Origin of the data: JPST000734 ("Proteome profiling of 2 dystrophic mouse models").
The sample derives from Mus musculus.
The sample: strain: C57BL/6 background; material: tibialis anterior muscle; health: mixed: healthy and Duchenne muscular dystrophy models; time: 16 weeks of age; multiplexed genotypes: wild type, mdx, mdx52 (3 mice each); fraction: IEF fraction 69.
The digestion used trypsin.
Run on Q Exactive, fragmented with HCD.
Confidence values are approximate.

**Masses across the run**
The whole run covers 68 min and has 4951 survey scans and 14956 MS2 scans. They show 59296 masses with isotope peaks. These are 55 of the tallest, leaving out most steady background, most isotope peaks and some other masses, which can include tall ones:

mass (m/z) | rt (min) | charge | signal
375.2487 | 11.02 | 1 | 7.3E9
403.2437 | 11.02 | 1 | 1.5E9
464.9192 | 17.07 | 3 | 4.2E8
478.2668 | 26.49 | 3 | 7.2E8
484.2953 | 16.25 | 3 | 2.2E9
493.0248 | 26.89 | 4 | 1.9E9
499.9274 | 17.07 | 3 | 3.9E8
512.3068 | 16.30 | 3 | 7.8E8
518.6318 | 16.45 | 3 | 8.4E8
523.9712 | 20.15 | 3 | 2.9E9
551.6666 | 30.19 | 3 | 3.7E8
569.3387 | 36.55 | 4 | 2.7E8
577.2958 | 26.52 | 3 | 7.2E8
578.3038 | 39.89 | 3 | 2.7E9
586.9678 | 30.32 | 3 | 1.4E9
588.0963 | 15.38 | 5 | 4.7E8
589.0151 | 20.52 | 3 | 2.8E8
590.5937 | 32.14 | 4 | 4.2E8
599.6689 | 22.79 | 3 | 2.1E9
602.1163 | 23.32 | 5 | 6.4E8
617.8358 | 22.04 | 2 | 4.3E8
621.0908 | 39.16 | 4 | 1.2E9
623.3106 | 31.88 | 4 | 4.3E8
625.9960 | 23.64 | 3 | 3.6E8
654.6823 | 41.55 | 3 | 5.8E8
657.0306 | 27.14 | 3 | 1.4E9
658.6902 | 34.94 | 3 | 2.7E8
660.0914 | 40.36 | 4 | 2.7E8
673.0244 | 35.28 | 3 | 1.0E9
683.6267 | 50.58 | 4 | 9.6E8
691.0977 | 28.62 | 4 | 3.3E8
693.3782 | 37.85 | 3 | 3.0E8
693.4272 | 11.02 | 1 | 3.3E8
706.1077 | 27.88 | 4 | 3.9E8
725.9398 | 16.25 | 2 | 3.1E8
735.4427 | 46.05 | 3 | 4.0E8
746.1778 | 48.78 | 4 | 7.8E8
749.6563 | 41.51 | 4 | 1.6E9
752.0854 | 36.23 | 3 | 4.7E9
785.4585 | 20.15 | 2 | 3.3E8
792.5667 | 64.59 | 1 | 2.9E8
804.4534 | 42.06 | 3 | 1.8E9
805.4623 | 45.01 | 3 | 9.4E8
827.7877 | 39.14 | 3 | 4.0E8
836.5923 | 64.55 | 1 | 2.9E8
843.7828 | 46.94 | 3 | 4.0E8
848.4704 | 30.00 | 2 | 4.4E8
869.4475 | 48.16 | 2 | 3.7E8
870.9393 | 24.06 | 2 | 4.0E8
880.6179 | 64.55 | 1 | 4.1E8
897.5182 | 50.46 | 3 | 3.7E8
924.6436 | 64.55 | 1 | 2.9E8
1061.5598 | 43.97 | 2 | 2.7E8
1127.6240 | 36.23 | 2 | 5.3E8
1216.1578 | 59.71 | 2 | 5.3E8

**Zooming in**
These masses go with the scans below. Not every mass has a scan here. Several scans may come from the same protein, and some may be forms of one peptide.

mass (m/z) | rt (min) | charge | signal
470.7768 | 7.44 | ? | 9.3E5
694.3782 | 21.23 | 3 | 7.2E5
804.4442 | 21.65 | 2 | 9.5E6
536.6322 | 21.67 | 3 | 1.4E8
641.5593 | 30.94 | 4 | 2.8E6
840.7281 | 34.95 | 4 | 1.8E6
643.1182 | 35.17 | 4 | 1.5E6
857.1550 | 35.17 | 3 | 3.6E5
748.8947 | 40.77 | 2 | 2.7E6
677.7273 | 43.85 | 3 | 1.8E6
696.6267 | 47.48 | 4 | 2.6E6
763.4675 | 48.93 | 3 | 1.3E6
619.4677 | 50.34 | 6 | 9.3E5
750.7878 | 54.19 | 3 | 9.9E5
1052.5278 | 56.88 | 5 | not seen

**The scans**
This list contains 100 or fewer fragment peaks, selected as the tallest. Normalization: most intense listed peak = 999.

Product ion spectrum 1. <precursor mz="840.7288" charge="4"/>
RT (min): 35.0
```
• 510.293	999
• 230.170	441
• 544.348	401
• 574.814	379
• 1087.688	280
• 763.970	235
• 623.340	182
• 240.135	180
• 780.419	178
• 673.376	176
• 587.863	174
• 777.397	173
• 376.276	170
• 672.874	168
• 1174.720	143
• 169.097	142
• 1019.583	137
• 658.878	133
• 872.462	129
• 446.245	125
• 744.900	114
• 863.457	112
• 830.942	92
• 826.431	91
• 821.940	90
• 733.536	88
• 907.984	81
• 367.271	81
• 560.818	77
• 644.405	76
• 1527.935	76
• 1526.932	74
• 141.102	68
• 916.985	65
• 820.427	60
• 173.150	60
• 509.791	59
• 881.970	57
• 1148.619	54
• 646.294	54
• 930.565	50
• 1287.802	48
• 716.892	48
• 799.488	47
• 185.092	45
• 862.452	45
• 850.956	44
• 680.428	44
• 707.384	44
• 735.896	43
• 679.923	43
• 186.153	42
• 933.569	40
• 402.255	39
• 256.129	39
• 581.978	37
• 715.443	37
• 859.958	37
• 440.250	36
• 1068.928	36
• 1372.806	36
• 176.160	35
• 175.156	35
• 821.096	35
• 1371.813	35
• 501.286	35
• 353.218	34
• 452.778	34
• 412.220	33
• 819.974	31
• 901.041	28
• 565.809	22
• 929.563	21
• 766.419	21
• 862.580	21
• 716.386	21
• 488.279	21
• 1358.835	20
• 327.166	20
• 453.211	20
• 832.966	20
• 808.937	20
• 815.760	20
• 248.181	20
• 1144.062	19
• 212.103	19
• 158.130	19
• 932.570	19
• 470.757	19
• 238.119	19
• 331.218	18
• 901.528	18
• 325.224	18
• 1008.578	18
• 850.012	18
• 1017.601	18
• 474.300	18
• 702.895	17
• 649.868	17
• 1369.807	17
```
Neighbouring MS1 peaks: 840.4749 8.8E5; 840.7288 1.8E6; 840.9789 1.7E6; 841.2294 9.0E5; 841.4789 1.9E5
Fragment matches: {"141.102": "int(AP-CO)", "169.097": "int(AP)", "185.092": "int(SP)", "230.170": "whole tag", "240.135": "int(APA)", "331.218": "b1", "353.218": "int(PAAL)", "367.271": "y2++", "376.276": "y1", "402.255": "b3++", "412.220": "int(PVSGA)", "440.250": "int(PAALS)", "446.245": "b2", "452.778": "b4++", "501.286": "b5-H2O++", "510.293": "b5++", "544.348": "y5++", "565.809": "b6-H2O++", "574.814": "b6++", "587.863": "y6++", "623.340": "b7++", "644.405": "y7++", "672.874": "b8++", "673.376": "b8++ M+1", "679.923": "y8++", "680.428": "y8++ M+1", "707.384": "b9-H2O++", "715.443": "y9++", "716.386": "b9++", "716.892": "b9++ M+1", "733.536": "y2", "735.896": "b10-H2O++", "744.900": "b10++", "763.970": "y10++", "780.419": "b11++", "799.488": "y11++", "821.940": "b12-H2O++", "830.942": "b12++", "850.012": "y12++", "862.580": "y3", "872.462": "b13-H2O++", "907.984": "b14-H2O++", "916.985": "b14++", "1019.583": "b5", "1087.688": "y5", "1148.619": "b6", "1174.720": "y6", "1287.802": "y7", "1358.835": "y8", "1526.932": "y10", "1527.935": "y10 M+1"}
Proposed peptide: (+229.16)-TDK(+229.16)TDEPVSGATTAPAALSPQEK(+229.16)K(+229.16) at M+1
Match confidence: almost certain

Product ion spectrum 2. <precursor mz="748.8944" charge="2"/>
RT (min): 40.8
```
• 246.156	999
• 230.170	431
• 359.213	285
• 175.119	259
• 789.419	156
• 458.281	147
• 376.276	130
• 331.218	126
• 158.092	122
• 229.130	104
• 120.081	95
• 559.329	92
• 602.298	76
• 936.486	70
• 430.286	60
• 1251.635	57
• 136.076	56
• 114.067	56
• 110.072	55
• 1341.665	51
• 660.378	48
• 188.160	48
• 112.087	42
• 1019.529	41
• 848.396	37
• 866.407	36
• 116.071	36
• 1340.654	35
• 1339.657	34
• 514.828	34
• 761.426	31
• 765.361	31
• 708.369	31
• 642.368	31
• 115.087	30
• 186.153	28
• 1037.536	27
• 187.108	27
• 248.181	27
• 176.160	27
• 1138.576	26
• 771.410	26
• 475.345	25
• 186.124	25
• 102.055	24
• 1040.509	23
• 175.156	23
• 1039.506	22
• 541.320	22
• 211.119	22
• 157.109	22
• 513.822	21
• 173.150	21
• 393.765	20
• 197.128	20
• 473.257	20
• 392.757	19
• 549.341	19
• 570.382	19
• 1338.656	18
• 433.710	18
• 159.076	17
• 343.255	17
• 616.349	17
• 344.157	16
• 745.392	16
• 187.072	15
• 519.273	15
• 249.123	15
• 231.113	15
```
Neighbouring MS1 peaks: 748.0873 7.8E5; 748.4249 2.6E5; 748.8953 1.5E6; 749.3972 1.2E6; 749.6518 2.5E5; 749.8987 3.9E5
Fragment matches: {"102.055": "E immonium", "112.087": "R-NH3 immonium", "120.081": "F immonium", "157.109": "y1-H2O", "158.092": "y1-NH3", "159.076": "int(DA-CO)", "175.119": "y1", "187.072": "int(DA)", "229.130": "y2-NH3", "230.170": "whole tag", "231.113": "int(FT-H2O)", "246.156": "y2", "249.123": "int(FT)", "331.218": "a1", "344.157": "y3-NH3", "359.213": "b1", "430.286": "a2", "458.281": "b2", "541.320": "b3-H2O", "559.329": "b3", "642.368": "b4-H2O", "660.378": "b4", "708.369": "y6", "761.426": "a5", "771.410": "b5-H2O", "789.419": "b5", "936.486": "b6", "1019.529": "b7-H2O", "1037.536": "b7", "1039.506": "y9", "1040.509": "y9 M+1", "1138.576": "y10", "1251.635": "b9"}
Proposed peptide: (+229.16)-EVTTEFTVDAR
Match confidence: almost certain
Probably co-isolated: (+229.16)-DAGEYTITATNPFGTK(+229.16)EEHVK(+229.16) (4+, m/z 749.65): y1 376.276, b3 473.257, y2 475.345, b4 602.298, b5 765.361, b6 866.407

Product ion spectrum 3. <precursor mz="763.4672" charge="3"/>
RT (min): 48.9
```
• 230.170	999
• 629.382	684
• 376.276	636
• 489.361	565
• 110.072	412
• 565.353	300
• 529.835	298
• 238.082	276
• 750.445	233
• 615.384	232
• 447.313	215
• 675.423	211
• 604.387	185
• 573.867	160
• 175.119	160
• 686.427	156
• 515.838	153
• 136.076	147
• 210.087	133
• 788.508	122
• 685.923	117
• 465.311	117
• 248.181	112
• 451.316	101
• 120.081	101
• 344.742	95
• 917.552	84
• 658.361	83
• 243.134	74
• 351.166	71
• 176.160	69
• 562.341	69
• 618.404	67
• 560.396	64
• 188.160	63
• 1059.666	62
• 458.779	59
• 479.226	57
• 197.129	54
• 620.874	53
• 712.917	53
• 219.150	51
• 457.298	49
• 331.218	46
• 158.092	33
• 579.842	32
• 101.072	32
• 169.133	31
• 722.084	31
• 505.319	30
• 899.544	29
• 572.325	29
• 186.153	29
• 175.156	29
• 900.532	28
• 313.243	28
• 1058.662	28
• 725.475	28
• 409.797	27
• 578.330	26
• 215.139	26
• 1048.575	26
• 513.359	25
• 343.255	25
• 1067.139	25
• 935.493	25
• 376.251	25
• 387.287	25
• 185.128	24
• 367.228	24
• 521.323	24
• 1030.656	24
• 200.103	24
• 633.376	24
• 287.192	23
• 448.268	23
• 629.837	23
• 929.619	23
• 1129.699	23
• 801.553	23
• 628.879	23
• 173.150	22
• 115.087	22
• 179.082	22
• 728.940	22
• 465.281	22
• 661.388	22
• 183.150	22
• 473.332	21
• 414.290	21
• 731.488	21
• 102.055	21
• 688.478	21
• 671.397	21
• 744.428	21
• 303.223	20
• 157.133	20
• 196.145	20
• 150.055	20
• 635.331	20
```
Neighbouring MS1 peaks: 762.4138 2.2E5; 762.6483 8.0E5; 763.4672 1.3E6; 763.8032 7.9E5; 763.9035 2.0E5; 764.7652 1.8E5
Fragment matches: {"101.072": "Q immonium", "102.055": "E immonium", "157.133": "int(LA-CO)", "185.128": "int(LA)", "200.103": "int(AQ)", "215.139": "int(LE-CO)", "230.170": "whole tag", "243.134": "int(LE)", "303.223": "a1", "331.218": "b1", "344.742": "b2++", "376.276": "y1", "465.311": "b4++", "489.361": "y2", "521.323": "b5-NH3++", "529.835": "b5++", "565.353": "b6++", "604.387": "y3", "620.874": "b7-NH3++", "629.382": "b7++", "675.423": "y4", "685.923": "b8++", "686.427": "b8++ M+1", "688.478": "b2", "750.445": "b9++", "788.508": "y5", "801.553": "b3", "899.544": "y6-H2O", "900.532": "y6-NH3", "917.552": "y6", "929.619": "b4", "1058.662": "b5", "1059.666": "b5 M+1", "1129.699": "b6"}
Proposed peptide: (+229.16)-TK(+229.16)LQEAQLELADIK(+229.16) at M+1
Match confidence: highly likely

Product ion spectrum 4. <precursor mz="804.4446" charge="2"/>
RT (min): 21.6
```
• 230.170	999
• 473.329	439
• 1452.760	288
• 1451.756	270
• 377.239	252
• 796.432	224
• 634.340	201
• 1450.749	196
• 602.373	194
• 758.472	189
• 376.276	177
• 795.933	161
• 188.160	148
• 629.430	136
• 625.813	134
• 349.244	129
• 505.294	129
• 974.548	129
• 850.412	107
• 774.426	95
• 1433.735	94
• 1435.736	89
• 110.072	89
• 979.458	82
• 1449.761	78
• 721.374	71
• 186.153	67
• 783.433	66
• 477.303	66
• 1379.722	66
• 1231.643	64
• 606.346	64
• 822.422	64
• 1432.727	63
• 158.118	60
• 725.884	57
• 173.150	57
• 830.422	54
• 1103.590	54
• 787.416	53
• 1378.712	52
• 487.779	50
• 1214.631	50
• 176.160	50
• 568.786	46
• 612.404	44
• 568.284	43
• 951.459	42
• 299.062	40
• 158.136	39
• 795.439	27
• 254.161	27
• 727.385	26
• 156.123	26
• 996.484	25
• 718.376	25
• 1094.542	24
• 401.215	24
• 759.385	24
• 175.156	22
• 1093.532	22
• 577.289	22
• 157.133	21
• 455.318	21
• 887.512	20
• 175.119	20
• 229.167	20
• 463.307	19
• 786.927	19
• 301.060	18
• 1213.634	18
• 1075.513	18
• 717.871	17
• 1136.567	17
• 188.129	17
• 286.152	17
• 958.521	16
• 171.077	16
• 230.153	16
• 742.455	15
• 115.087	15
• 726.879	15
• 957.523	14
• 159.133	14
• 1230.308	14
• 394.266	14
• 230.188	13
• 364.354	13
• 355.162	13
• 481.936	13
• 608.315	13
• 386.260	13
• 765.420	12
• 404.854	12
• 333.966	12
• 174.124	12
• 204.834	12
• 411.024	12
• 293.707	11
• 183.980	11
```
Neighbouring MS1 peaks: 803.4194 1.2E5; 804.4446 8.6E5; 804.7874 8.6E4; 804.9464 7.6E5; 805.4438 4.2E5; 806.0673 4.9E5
Fragment matches: {"230.170": "whole tag", "349.244": "a1", "376.276": "y1", "377.239": "b1", "455.318": "y2-H2O", "473.329": "y2", "477.303": "a2", "487.779": "y6++", "505.294": "b2", "568.284": "b7++", "568.786": "b7++ M+1", "606.346": "a3", "612.404": "y3-NH3", "629.430": "y3", "634.340": "b3", "721.374": "b4", "758.472": "y4", "795.439": "parent-H2O++", "795.933": "parent-NH3++", "796.432": "parent-NH3++ M+1", "822.422": "a5", "850.412": "b5", "887.512": "y5", "951.459": "a6", "957.523": "y6-NH3", "958.521": "y6-NH3 M+1", "974.548": "y6", "979.458": "b6", "1103.590": "y7", "1213.634": "y8-H2O", "1214.631": "y8-NH3", "1231.643": "y8"}
Proposed peptide: (+229.16)-FQESEERPK(+229.16)
Match confidence: almost certain

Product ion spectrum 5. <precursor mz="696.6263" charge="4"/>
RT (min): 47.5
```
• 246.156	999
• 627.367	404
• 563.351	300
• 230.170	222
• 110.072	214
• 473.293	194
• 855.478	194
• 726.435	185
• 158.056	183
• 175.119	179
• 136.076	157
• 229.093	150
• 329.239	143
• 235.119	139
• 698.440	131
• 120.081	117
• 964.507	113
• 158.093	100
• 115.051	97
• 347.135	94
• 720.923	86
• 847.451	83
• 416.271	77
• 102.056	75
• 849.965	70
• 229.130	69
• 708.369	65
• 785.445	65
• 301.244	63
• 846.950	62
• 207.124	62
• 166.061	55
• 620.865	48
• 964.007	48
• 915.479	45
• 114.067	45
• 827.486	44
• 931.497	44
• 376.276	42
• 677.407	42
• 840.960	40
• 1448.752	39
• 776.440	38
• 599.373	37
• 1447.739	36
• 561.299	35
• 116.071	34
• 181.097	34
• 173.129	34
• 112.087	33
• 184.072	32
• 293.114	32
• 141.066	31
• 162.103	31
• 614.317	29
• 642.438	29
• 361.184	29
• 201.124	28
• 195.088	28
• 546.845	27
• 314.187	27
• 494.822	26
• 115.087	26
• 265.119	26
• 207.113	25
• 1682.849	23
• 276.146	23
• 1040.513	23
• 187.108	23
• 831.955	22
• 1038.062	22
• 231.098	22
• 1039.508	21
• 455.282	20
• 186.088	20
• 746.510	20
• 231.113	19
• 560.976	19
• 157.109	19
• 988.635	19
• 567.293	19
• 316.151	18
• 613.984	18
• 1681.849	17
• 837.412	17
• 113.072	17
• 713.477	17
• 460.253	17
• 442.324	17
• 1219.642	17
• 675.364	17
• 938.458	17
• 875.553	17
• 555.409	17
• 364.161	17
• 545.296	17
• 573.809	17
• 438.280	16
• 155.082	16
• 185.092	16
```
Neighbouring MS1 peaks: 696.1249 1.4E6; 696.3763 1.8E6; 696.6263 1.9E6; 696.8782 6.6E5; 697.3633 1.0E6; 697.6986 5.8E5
Fragment matches: {"102.056": "E immonium", "110.072": "H immonium", "112.087": "R-NH3 immonium", "120.081": "F immonium", "155.082": "int(GP)", "157.109": "y1-H2O", "158.093": "y1-NH3", "173.129": "int(VT-CO)", "175.119": "y1", "181.097": "y3++", "195.088": "int(HG)", "201.124": "int(VT)", "207.124": "int(PH-CO)", "229.130": "y2-NH3", "230.170": "whole tag", "231.098": "int(TE)", "235.119": "int(PH)", "246.156": "y2", "301.244": "a1", "316.151": "int(TVD)", "329.239": "b1", "361.184": "y3", "364.161": "int(EPH)", "416.271": "b2", "455.282": "b3-H2O", "460.253": "y4", "473.293": "b3", "545.296": "b9++", "561.299": "y5", "573.809": "b10++", "599.373": "a5", "627.367": "b5", "698.440": "a6", "708.369": "y6", "726.435": "b6", "827.486": "a7", "837.412": "y7", "846.950": "y15++", "847.451": "y15++ M+1", "855.478": "b7", "915.479": "y16++", "938.458": "y8", "964.007": "y17++", "964.507": "y17++ M+1", "1039.508": "y9", "1040.513": "y9 M+1"}
Proposed peptide: (+229.16)-VSGPGVEPHGVLREVTTEFTVDAR at M+2
Match confidence: almost certain

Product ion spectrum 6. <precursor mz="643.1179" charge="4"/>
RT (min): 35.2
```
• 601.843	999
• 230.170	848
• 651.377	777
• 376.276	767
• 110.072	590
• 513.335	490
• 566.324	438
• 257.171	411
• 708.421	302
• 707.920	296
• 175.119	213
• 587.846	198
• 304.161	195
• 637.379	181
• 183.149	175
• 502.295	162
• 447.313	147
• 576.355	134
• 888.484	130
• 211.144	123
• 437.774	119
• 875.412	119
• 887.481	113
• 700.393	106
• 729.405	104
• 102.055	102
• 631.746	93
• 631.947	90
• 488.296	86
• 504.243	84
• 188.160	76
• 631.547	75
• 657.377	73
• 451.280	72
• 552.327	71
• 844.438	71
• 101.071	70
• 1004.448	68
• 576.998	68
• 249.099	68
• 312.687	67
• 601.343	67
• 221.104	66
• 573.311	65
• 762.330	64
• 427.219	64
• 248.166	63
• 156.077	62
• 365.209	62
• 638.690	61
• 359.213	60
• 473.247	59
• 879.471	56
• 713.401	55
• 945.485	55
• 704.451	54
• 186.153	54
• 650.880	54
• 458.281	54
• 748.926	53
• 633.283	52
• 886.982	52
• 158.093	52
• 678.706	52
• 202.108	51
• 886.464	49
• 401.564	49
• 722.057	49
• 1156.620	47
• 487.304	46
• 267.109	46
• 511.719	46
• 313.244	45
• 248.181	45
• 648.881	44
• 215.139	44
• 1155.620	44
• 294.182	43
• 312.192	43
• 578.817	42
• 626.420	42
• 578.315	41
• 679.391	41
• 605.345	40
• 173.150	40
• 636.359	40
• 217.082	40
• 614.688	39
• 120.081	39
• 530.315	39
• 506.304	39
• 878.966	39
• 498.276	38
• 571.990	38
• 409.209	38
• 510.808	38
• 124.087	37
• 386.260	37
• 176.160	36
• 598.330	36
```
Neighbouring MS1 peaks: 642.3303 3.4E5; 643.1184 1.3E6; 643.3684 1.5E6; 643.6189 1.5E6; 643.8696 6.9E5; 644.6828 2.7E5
Fragment matches: {"101.071": "Q immonium", "102.055": "E immonium", "110.072": "H immonium", "183.149": "int(IP-CO)", "211.144": "int(IP)", "215.139": "int(LT)", "217.082": "int(TD)", "230.170": "whole tag", "249.099": "int(EH-H2O)", "257.171": "y2++", "267.109": "int(EH)", "294.182": "int(PLT-H2O)", "312.192": "int(PLT)", "312.687": "y3-H2O++", "359.213": "b1", "365.209": "y4++", "376.276": "y1", "427.219": "int(PLTD)", "437.774": "b4++", "473.247": "y6++", "502.295": "b5++", "513.335": "y2", "566.324": "b6++", "578.315": "y8++", "578.817": "y8++ M+1", "601.843": "b7++", "651.377": "b8++", "707.920": "b9++", "708.421": "b9++ M+1", "729.405": "y4", "844.438": "y5", "945.485": "y6", "1155.620": "y8", "1156.620": "y8 M+1"}
Proposed peptide: (+229.16)-ESAK(+229.16)EQAVIPLTDSEHK(+229.16)
Match confidence: almost certain

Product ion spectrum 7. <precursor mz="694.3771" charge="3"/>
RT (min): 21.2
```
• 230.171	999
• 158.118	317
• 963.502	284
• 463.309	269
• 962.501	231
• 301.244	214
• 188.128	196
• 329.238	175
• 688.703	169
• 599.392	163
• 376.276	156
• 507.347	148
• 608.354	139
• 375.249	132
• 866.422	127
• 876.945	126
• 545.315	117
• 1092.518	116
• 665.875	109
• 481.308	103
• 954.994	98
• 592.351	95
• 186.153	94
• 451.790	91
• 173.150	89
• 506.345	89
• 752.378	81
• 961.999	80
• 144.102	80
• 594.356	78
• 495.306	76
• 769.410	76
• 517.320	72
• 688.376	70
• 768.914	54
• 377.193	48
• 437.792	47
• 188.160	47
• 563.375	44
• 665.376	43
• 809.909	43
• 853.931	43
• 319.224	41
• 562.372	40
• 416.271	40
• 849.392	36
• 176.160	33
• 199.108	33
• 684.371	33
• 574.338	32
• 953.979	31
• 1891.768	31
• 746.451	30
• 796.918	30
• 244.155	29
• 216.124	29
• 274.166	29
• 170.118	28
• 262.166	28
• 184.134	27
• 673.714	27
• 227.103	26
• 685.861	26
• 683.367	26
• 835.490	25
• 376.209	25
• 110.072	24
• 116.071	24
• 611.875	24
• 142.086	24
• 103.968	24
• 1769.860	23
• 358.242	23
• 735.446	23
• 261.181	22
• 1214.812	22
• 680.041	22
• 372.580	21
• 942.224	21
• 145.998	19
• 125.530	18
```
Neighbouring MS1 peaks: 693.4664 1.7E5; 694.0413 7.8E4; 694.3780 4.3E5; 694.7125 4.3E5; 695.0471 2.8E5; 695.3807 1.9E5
Fragment matches: {"230.171": "whole tag", "301.244": "a1", "329.238": "b1", "376.276": "y1", "416.271": "b2", "451.790": "b4++", "463.309": "y2", "495.306": "b5++", "517.320": "a3", "545.315": "b3", "574.338": "y3-H2O", "592.351": "y3", "608.354": "b7++", "665.376": "b8++", "688.376": "parent-H2O+++", "688.703": "parent-NH3+++", "752.378": "y4", "768.914": "y9++", "769.410": "y9++ M+1", "809.909": "b10++", "849.392": "y5-NH3", "866.422": "y5", "876.945": "y11++", "1092.518": "y7"}
Proposed peptide: (+229.16)-VSEK(+229.16)SPENC(+57.02)ESK(+229.16)
Match confidence: almost certain

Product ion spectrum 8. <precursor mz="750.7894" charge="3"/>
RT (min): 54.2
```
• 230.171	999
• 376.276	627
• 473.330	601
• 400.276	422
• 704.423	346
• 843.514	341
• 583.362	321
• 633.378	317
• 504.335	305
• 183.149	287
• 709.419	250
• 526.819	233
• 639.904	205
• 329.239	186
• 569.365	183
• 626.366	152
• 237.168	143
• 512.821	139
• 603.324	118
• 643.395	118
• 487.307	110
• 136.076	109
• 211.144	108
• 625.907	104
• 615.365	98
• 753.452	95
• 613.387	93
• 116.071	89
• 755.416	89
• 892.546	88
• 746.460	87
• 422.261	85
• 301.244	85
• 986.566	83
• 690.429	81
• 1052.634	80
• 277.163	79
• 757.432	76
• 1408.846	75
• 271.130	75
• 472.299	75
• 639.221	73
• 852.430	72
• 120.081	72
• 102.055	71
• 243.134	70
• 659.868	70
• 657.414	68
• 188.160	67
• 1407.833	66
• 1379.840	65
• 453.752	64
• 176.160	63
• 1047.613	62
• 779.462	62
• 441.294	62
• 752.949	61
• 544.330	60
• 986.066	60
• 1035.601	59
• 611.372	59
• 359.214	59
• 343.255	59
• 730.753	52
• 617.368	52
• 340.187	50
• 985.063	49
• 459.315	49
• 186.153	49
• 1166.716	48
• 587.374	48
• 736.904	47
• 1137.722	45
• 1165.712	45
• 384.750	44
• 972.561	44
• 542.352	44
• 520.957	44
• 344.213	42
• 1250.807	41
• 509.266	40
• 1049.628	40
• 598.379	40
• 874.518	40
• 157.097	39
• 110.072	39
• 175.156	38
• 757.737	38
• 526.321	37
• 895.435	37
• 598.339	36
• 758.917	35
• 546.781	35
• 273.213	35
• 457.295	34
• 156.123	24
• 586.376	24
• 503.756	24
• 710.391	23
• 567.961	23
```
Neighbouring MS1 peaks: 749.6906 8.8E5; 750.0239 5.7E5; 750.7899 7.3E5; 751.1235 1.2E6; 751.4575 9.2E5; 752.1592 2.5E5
Fragment matches: {"102.055": "E immonium", "230.171": "whole tag", "340.187": "int(LEP)", "359.214": "b1", "376.276": "y1", "422.261": "y5++", "472.299": "b2", "487.307": "y2-NH3", "504.335": "y2", "526.819": "b7++", "583.362": "b8++", "611.372": "b3-NH3", "615.365": "y3-H2O", "633.378": "y3", "639.904": "b9++", "704.423": "b10++", "746.460": "y4", "752.949": "b11++", "753.452": "b11++ M+1", "779.462": "b5-NH3", "843.514": "y5", "892.546": "b6-NH3", "972.561": "y6", "1035.601": "b7-NH3", "1052.634": "b7", "1137.722": "a8", "1165.712": "b8", "1166.716": "b8 M+1", "1379.840": "a10", "1407.833": "b10", "1408.846": "b10 M+1"}
Proposed peptide: (+229.16)-EIRPALE(+14.02)LLEPIEQK(+229.16)
Match confidence: highly likely

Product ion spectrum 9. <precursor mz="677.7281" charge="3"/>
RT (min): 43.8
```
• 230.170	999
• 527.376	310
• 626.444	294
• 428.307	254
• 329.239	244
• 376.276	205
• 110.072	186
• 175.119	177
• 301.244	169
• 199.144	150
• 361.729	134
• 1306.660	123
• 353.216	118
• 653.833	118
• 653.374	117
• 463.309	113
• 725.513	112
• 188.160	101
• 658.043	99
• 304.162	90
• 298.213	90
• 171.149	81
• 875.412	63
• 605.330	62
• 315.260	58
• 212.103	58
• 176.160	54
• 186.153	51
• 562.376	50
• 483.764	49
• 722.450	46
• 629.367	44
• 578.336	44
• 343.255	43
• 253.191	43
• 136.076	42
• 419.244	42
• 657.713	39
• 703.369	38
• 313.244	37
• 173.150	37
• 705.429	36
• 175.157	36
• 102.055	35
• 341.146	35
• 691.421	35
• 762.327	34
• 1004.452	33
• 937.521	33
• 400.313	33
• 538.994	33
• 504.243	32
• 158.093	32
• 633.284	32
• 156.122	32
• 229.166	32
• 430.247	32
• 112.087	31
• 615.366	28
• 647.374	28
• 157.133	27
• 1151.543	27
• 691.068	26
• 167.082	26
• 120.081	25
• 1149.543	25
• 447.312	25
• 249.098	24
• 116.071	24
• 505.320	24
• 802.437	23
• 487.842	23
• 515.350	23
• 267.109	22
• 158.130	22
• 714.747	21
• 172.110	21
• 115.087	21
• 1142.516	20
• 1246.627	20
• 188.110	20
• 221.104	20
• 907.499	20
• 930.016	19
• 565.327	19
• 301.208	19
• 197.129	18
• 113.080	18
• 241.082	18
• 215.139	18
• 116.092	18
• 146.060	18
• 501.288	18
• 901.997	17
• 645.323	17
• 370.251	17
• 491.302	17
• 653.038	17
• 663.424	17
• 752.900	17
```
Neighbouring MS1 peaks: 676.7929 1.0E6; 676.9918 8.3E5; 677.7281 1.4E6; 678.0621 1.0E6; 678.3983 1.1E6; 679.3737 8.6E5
Fragment matches: {"102.055": "E immonium", "112.087": "R-NH3 immonium", "158.093": "y1-NH3", "175.119": "y1", "230.170": "whole tag", "298.213": "int(VVV)", "301.244": "a1", "329.239": "b1", "341.146": "int(PNE)", "353.216": "y3-NH3++", "361.729": "y3++", "400.313": "a2", "419.244": "y4++", "428.307": "b2", "483.764": "y5++", "515.350": "y2-NH3", "527.376": "b3", "626.444": "b4", "645.323": "y8-NH3++", "653.833": "y8++", "703.369": "y9++", "705.429": "y3-NH3", "722.450": "y3", "725.513": "b5", "752.900": "y10++", "802.437": "y11++", "1306.660": "y8"}
Proposed peptide: (+229.16)-VVVVVPNEEDW(+3.99)K(+229.16)R
Match confidence: highly likely

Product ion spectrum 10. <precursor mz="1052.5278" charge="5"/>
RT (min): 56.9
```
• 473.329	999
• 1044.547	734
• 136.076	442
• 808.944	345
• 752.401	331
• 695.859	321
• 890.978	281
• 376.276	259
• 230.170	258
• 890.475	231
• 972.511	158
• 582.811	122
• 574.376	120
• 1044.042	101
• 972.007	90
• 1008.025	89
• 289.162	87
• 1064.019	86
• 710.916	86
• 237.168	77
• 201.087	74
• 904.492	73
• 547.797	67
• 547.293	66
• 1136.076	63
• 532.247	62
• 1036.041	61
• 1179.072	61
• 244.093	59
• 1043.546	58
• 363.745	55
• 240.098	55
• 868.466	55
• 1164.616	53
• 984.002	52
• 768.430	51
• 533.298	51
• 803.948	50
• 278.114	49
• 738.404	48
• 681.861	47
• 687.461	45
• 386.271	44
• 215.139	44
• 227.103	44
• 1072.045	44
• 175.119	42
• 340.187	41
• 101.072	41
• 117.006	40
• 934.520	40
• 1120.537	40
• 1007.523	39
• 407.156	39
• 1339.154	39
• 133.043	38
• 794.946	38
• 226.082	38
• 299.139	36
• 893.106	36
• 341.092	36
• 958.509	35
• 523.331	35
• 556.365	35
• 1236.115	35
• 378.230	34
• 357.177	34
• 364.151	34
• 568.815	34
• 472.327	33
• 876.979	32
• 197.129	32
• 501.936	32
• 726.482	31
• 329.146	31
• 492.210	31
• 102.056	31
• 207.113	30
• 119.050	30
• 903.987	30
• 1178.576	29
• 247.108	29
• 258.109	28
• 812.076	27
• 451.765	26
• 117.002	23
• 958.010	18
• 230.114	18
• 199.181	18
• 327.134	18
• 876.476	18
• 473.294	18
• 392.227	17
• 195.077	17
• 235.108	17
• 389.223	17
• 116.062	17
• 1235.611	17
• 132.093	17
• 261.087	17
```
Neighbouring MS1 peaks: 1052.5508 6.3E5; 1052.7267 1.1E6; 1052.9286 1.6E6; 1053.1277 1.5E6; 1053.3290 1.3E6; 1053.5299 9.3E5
Fragment matches: {"101.072": "Q immonium", "102.056": "E immonium", "133.043": "C(cam) immonium", "136.076": "Y immonium", "197.129": "int(LT-H2O)", "201.087": "int(AE)", "207.113": "int(YA-CO)", "215.139": "int(LT)", "226.082": "int(NE-H2O)", "227.103": "int(PE)", "230.114": "int(TQ)", "230.170": "whole tag", "235.108": "int(YA)", "237.168": "y2++", "240.098": "int(EQ-H2O)", "244.093": "int(NE)", "258.109": "int(EQ)", "278.114": "int(YN)", "299.139": "int(YY-CO)", "327.134": "int(YY)", "329.146": "int(AEQ)", "340.187": "int(PEL)", "357.177": "int(NEI)", "364.151": "int(YAE)", "376.276": "y1", "386.271": "b1", "392.227": "b4++", "407.156": "int(YNE)", "473.294": "int(DK(+229.16))", "473.329": "y2", "492.210": "int(YAEQ)", "501.936": "b10+++", "523.331": "b2", "547.293": "b6++", "547.797": "b6++ M+1", "556.365": "y3-H2O", "574.376": "y3", "582.811": "b7++", "687.461": "y4", "695.859": "b9++", "710.916": "y8++", "752.401": "b10++", "768.430": "y9++", "794.946": "y10-H2O++", "803.948": "y10++", "808.944": "b11++", "812.076": "b17+++", "868.466": "y11++", "890.475": "b12++", "890.978": "b12++ M+1", "893.106": "b19+++", "903.987": "y12++", "934.520": "y6", "972.007": "b13++", "972.511": "b13++ M+1", "984.002": "y13++", "1007.523": "b14++", "1008.025": "b14++ M+1", "1064.019": "y14++", "1072.045": "b15++", "1136.076": "b16++", "1164.616": "b7", "1178.576": "y16++", "1179.072": "y16++ M+1", "1339.154": "b19++"}
Proposed peptide: (+229.16)-RHPYFYAPELLYYAEQYNEILTQC(+57.02)C(+57.02)AEADK(+229.16)ESC(+57.02)LTPK(+229.16)
Match confidence: almost certain

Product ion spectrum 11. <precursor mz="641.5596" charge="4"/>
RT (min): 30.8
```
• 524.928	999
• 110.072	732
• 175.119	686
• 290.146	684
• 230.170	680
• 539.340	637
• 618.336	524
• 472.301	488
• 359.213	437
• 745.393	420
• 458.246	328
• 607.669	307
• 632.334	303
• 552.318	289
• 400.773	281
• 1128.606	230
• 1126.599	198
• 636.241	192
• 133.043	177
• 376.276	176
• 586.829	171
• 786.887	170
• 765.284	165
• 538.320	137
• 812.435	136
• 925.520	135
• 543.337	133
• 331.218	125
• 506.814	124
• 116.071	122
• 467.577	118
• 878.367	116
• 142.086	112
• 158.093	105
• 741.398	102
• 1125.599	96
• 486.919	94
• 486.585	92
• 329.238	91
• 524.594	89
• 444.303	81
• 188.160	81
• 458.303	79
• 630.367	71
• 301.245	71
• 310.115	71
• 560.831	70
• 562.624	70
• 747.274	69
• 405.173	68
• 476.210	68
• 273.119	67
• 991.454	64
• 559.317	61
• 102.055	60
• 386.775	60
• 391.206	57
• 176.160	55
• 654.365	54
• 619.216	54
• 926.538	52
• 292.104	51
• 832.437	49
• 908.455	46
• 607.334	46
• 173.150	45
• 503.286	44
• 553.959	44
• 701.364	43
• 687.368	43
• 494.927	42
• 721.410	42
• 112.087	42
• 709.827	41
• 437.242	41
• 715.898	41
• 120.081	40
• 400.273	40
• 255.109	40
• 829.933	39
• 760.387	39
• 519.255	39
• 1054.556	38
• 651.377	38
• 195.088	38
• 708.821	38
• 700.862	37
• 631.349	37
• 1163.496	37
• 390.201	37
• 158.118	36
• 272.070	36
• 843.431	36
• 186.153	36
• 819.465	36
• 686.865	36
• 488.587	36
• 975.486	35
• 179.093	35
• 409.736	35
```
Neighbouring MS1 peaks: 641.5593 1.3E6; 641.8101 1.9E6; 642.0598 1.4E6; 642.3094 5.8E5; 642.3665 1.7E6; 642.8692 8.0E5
Fragment matches: {"102.055": "E immonium", "110.072": "H immonium", "112.087": "R-NH3 immonium", "133.043": "C(cam) immonium", "158.093": "y1-NH3", "175.119": "y1", "195.088": "int(HG)", "230.170": "whole tag", "273.119": "y2-NH3", "290.146": "y2", "301.245": "a1", "310.115": "int(HGD)", "329.238": "b1", "400.773": "b3++", "405.173": "y3", "467.577": "b7+++", "472.301": "b4++", "476.210": "y4", "486.585": "b8+++", "486.919": "b8+++ M+1", "524.928": "b9+++", "552.318": "b5++", "562.624": "b10+++", "619.216": "y5-NH3", "632.334": "b6++", "636.241": "y5", "700.862": "b7++", "701.364": "b7++ M+1", "747.274": "y6-H2O", "765.284": "y6", "786.887": "b9++", "843.431": "b10++", "878.367": "y7", "991.454": "y8", "1163.496": "y10"}
Proposed peptide: (+229.16)-VNK(+229.16)E(+14.02)C(+57.02)C(+57.02)HGDLLEC(+57.02)ADDR
Match confidence: highly likely

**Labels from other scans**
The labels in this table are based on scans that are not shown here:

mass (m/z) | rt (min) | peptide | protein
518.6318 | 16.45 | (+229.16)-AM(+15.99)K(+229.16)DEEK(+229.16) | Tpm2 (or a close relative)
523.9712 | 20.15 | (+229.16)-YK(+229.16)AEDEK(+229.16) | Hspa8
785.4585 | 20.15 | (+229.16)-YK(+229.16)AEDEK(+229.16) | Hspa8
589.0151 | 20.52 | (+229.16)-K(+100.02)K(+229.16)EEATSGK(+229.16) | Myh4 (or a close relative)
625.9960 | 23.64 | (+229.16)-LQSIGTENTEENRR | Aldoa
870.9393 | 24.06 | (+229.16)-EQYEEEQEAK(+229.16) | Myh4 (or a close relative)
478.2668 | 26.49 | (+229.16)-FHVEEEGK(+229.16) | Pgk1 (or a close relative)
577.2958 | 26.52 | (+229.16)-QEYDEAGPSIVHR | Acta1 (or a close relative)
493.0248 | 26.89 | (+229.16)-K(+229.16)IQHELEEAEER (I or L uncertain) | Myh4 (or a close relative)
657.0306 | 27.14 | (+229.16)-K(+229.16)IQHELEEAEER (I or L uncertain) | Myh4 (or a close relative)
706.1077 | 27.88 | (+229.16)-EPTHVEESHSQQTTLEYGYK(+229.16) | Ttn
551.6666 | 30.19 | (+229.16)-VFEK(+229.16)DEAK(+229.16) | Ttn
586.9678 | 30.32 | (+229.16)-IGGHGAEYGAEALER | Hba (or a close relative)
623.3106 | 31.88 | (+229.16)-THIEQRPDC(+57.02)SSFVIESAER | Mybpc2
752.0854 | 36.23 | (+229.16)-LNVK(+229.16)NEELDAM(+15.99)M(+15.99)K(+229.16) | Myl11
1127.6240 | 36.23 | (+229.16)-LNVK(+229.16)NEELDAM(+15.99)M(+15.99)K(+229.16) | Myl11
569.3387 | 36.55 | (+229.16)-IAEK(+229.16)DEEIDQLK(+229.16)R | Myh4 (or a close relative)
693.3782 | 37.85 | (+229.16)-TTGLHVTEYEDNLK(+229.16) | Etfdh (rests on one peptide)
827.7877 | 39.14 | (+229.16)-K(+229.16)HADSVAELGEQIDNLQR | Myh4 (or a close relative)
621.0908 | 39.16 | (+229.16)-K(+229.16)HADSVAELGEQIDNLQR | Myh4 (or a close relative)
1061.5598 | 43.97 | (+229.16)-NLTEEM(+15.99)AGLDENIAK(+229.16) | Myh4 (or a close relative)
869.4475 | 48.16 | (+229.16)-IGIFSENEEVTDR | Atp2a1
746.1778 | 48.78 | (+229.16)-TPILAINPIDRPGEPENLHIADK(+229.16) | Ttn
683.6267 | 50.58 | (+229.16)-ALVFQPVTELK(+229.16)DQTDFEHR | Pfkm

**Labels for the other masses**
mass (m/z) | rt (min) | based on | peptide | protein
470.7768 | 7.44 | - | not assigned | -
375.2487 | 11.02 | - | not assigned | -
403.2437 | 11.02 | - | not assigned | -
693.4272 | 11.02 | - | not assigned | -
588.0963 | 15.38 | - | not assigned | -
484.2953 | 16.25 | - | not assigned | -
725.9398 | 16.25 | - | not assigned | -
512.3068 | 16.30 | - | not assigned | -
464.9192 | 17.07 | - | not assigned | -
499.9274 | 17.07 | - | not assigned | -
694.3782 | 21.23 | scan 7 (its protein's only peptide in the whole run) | (+229.16)-VSEK(+229.16)SPENC(+57.02)ESK(+229.16) | Gtdc1 (rests on one peptide)
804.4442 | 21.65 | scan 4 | (+229.16)-FQESEERPK(+229.16) | Hspa4
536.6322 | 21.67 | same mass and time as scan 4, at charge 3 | (+229.16)-FQESEERPK(+229.16) | Hspa4
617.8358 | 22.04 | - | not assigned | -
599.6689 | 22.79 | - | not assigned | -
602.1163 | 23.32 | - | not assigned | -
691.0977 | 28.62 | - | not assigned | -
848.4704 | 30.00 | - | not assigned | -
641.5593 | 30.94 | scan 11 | (+229.16)-VNK(+229.16)E(+14.02)C(+57.02)C(+57.02)HGDLLEC(+57.02)ADDR | Alb
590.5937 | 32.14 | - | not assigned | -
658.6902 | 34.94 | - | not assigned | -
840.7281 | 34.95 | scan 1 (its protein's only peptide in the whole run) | (+229.16)-TDK(+229.16)TDEPVSGATTAPAALSPQEK(+229.16)K(+229.16) at M+1 | Tns1 (rests on one peptide)
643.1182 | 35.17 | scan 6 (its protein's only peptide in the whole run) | (+229.16)-ESAK(+229.16)EQAVIPLTDSEHK(+229.16) | Otud7b (rests on one peptide)
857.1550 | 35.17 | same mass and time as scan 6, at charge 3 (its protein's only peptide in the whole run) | (+229.16)-ESAK(+229.16)EQAVIPLTDSEHK(+229.16) | Otud7b (rests on one peptide)
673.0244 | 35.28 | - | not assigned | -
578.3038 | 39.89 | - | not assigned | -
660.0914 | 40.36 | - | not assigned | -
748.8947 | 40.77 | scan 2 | (+229.16)-EVTTEFTVDAR | Flnc
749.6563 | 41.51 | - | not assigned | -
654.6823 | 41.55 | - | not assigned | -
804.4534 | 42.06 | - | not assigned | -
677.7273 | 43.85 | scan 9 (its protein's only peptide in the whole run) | (+229.16)-VVVVVPNEEDW(+3.99)K(+229.16)R | Hnrnpul2 (rests on one peptide)
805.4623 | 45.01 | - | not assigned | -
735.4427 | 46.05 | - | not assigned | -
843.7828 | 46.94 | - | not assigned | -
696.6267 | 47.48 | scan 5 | (+229.16)-VSGPGVEPHGVLREVTTEFTVDAR at M+2 | Flnc
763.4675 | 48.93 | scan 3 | (+229.16)-TK(+229.16)LQEAQLELADIK(+229.16) at M+1 | -
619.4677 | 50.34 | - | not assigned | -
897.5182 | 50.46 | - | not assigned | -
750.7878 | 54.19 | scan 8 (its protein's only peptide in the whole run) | (+229.16)-EIRPALE(+14.02)LLEPIEQK(+229.16) | Gdi2 (rests on one peptide)
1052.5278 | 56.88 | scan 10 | (+229.16)-RHPYFYAPELLYYAEQYNEILTQC(+57.02)C(+57.02)AEADK(+229.16)ESC(+57.02)LTPK(+229.16) | Alb
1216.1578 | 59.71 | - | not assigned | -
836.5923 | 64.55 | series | probably an ethoxylated polymer, in a series 44.026 Da apart in neutral mass | -
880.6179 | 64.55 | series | probably an ethoxylated polymer, in a series 44.026 Da apart in neutral mass | -
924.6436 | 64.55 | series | probably an ethoxylated polymer, in a series 44.026 Da apart in neutral mass | -
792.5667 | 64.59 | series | probably an ethoxylated polymer, in a series 44.026 Da apart in neutral mass | -

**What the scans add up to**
- Scans 2 and 5: 2 peptides of Filamin-C (Flnc, Q8VHX6). These scans cover residues 1256-1279 of its 2726 residues.
- Scans 10 and 11: 2 peptides of Albumin (Alb, P07724). These scans cover residues 169-205 and 265-281 of its 608 residues.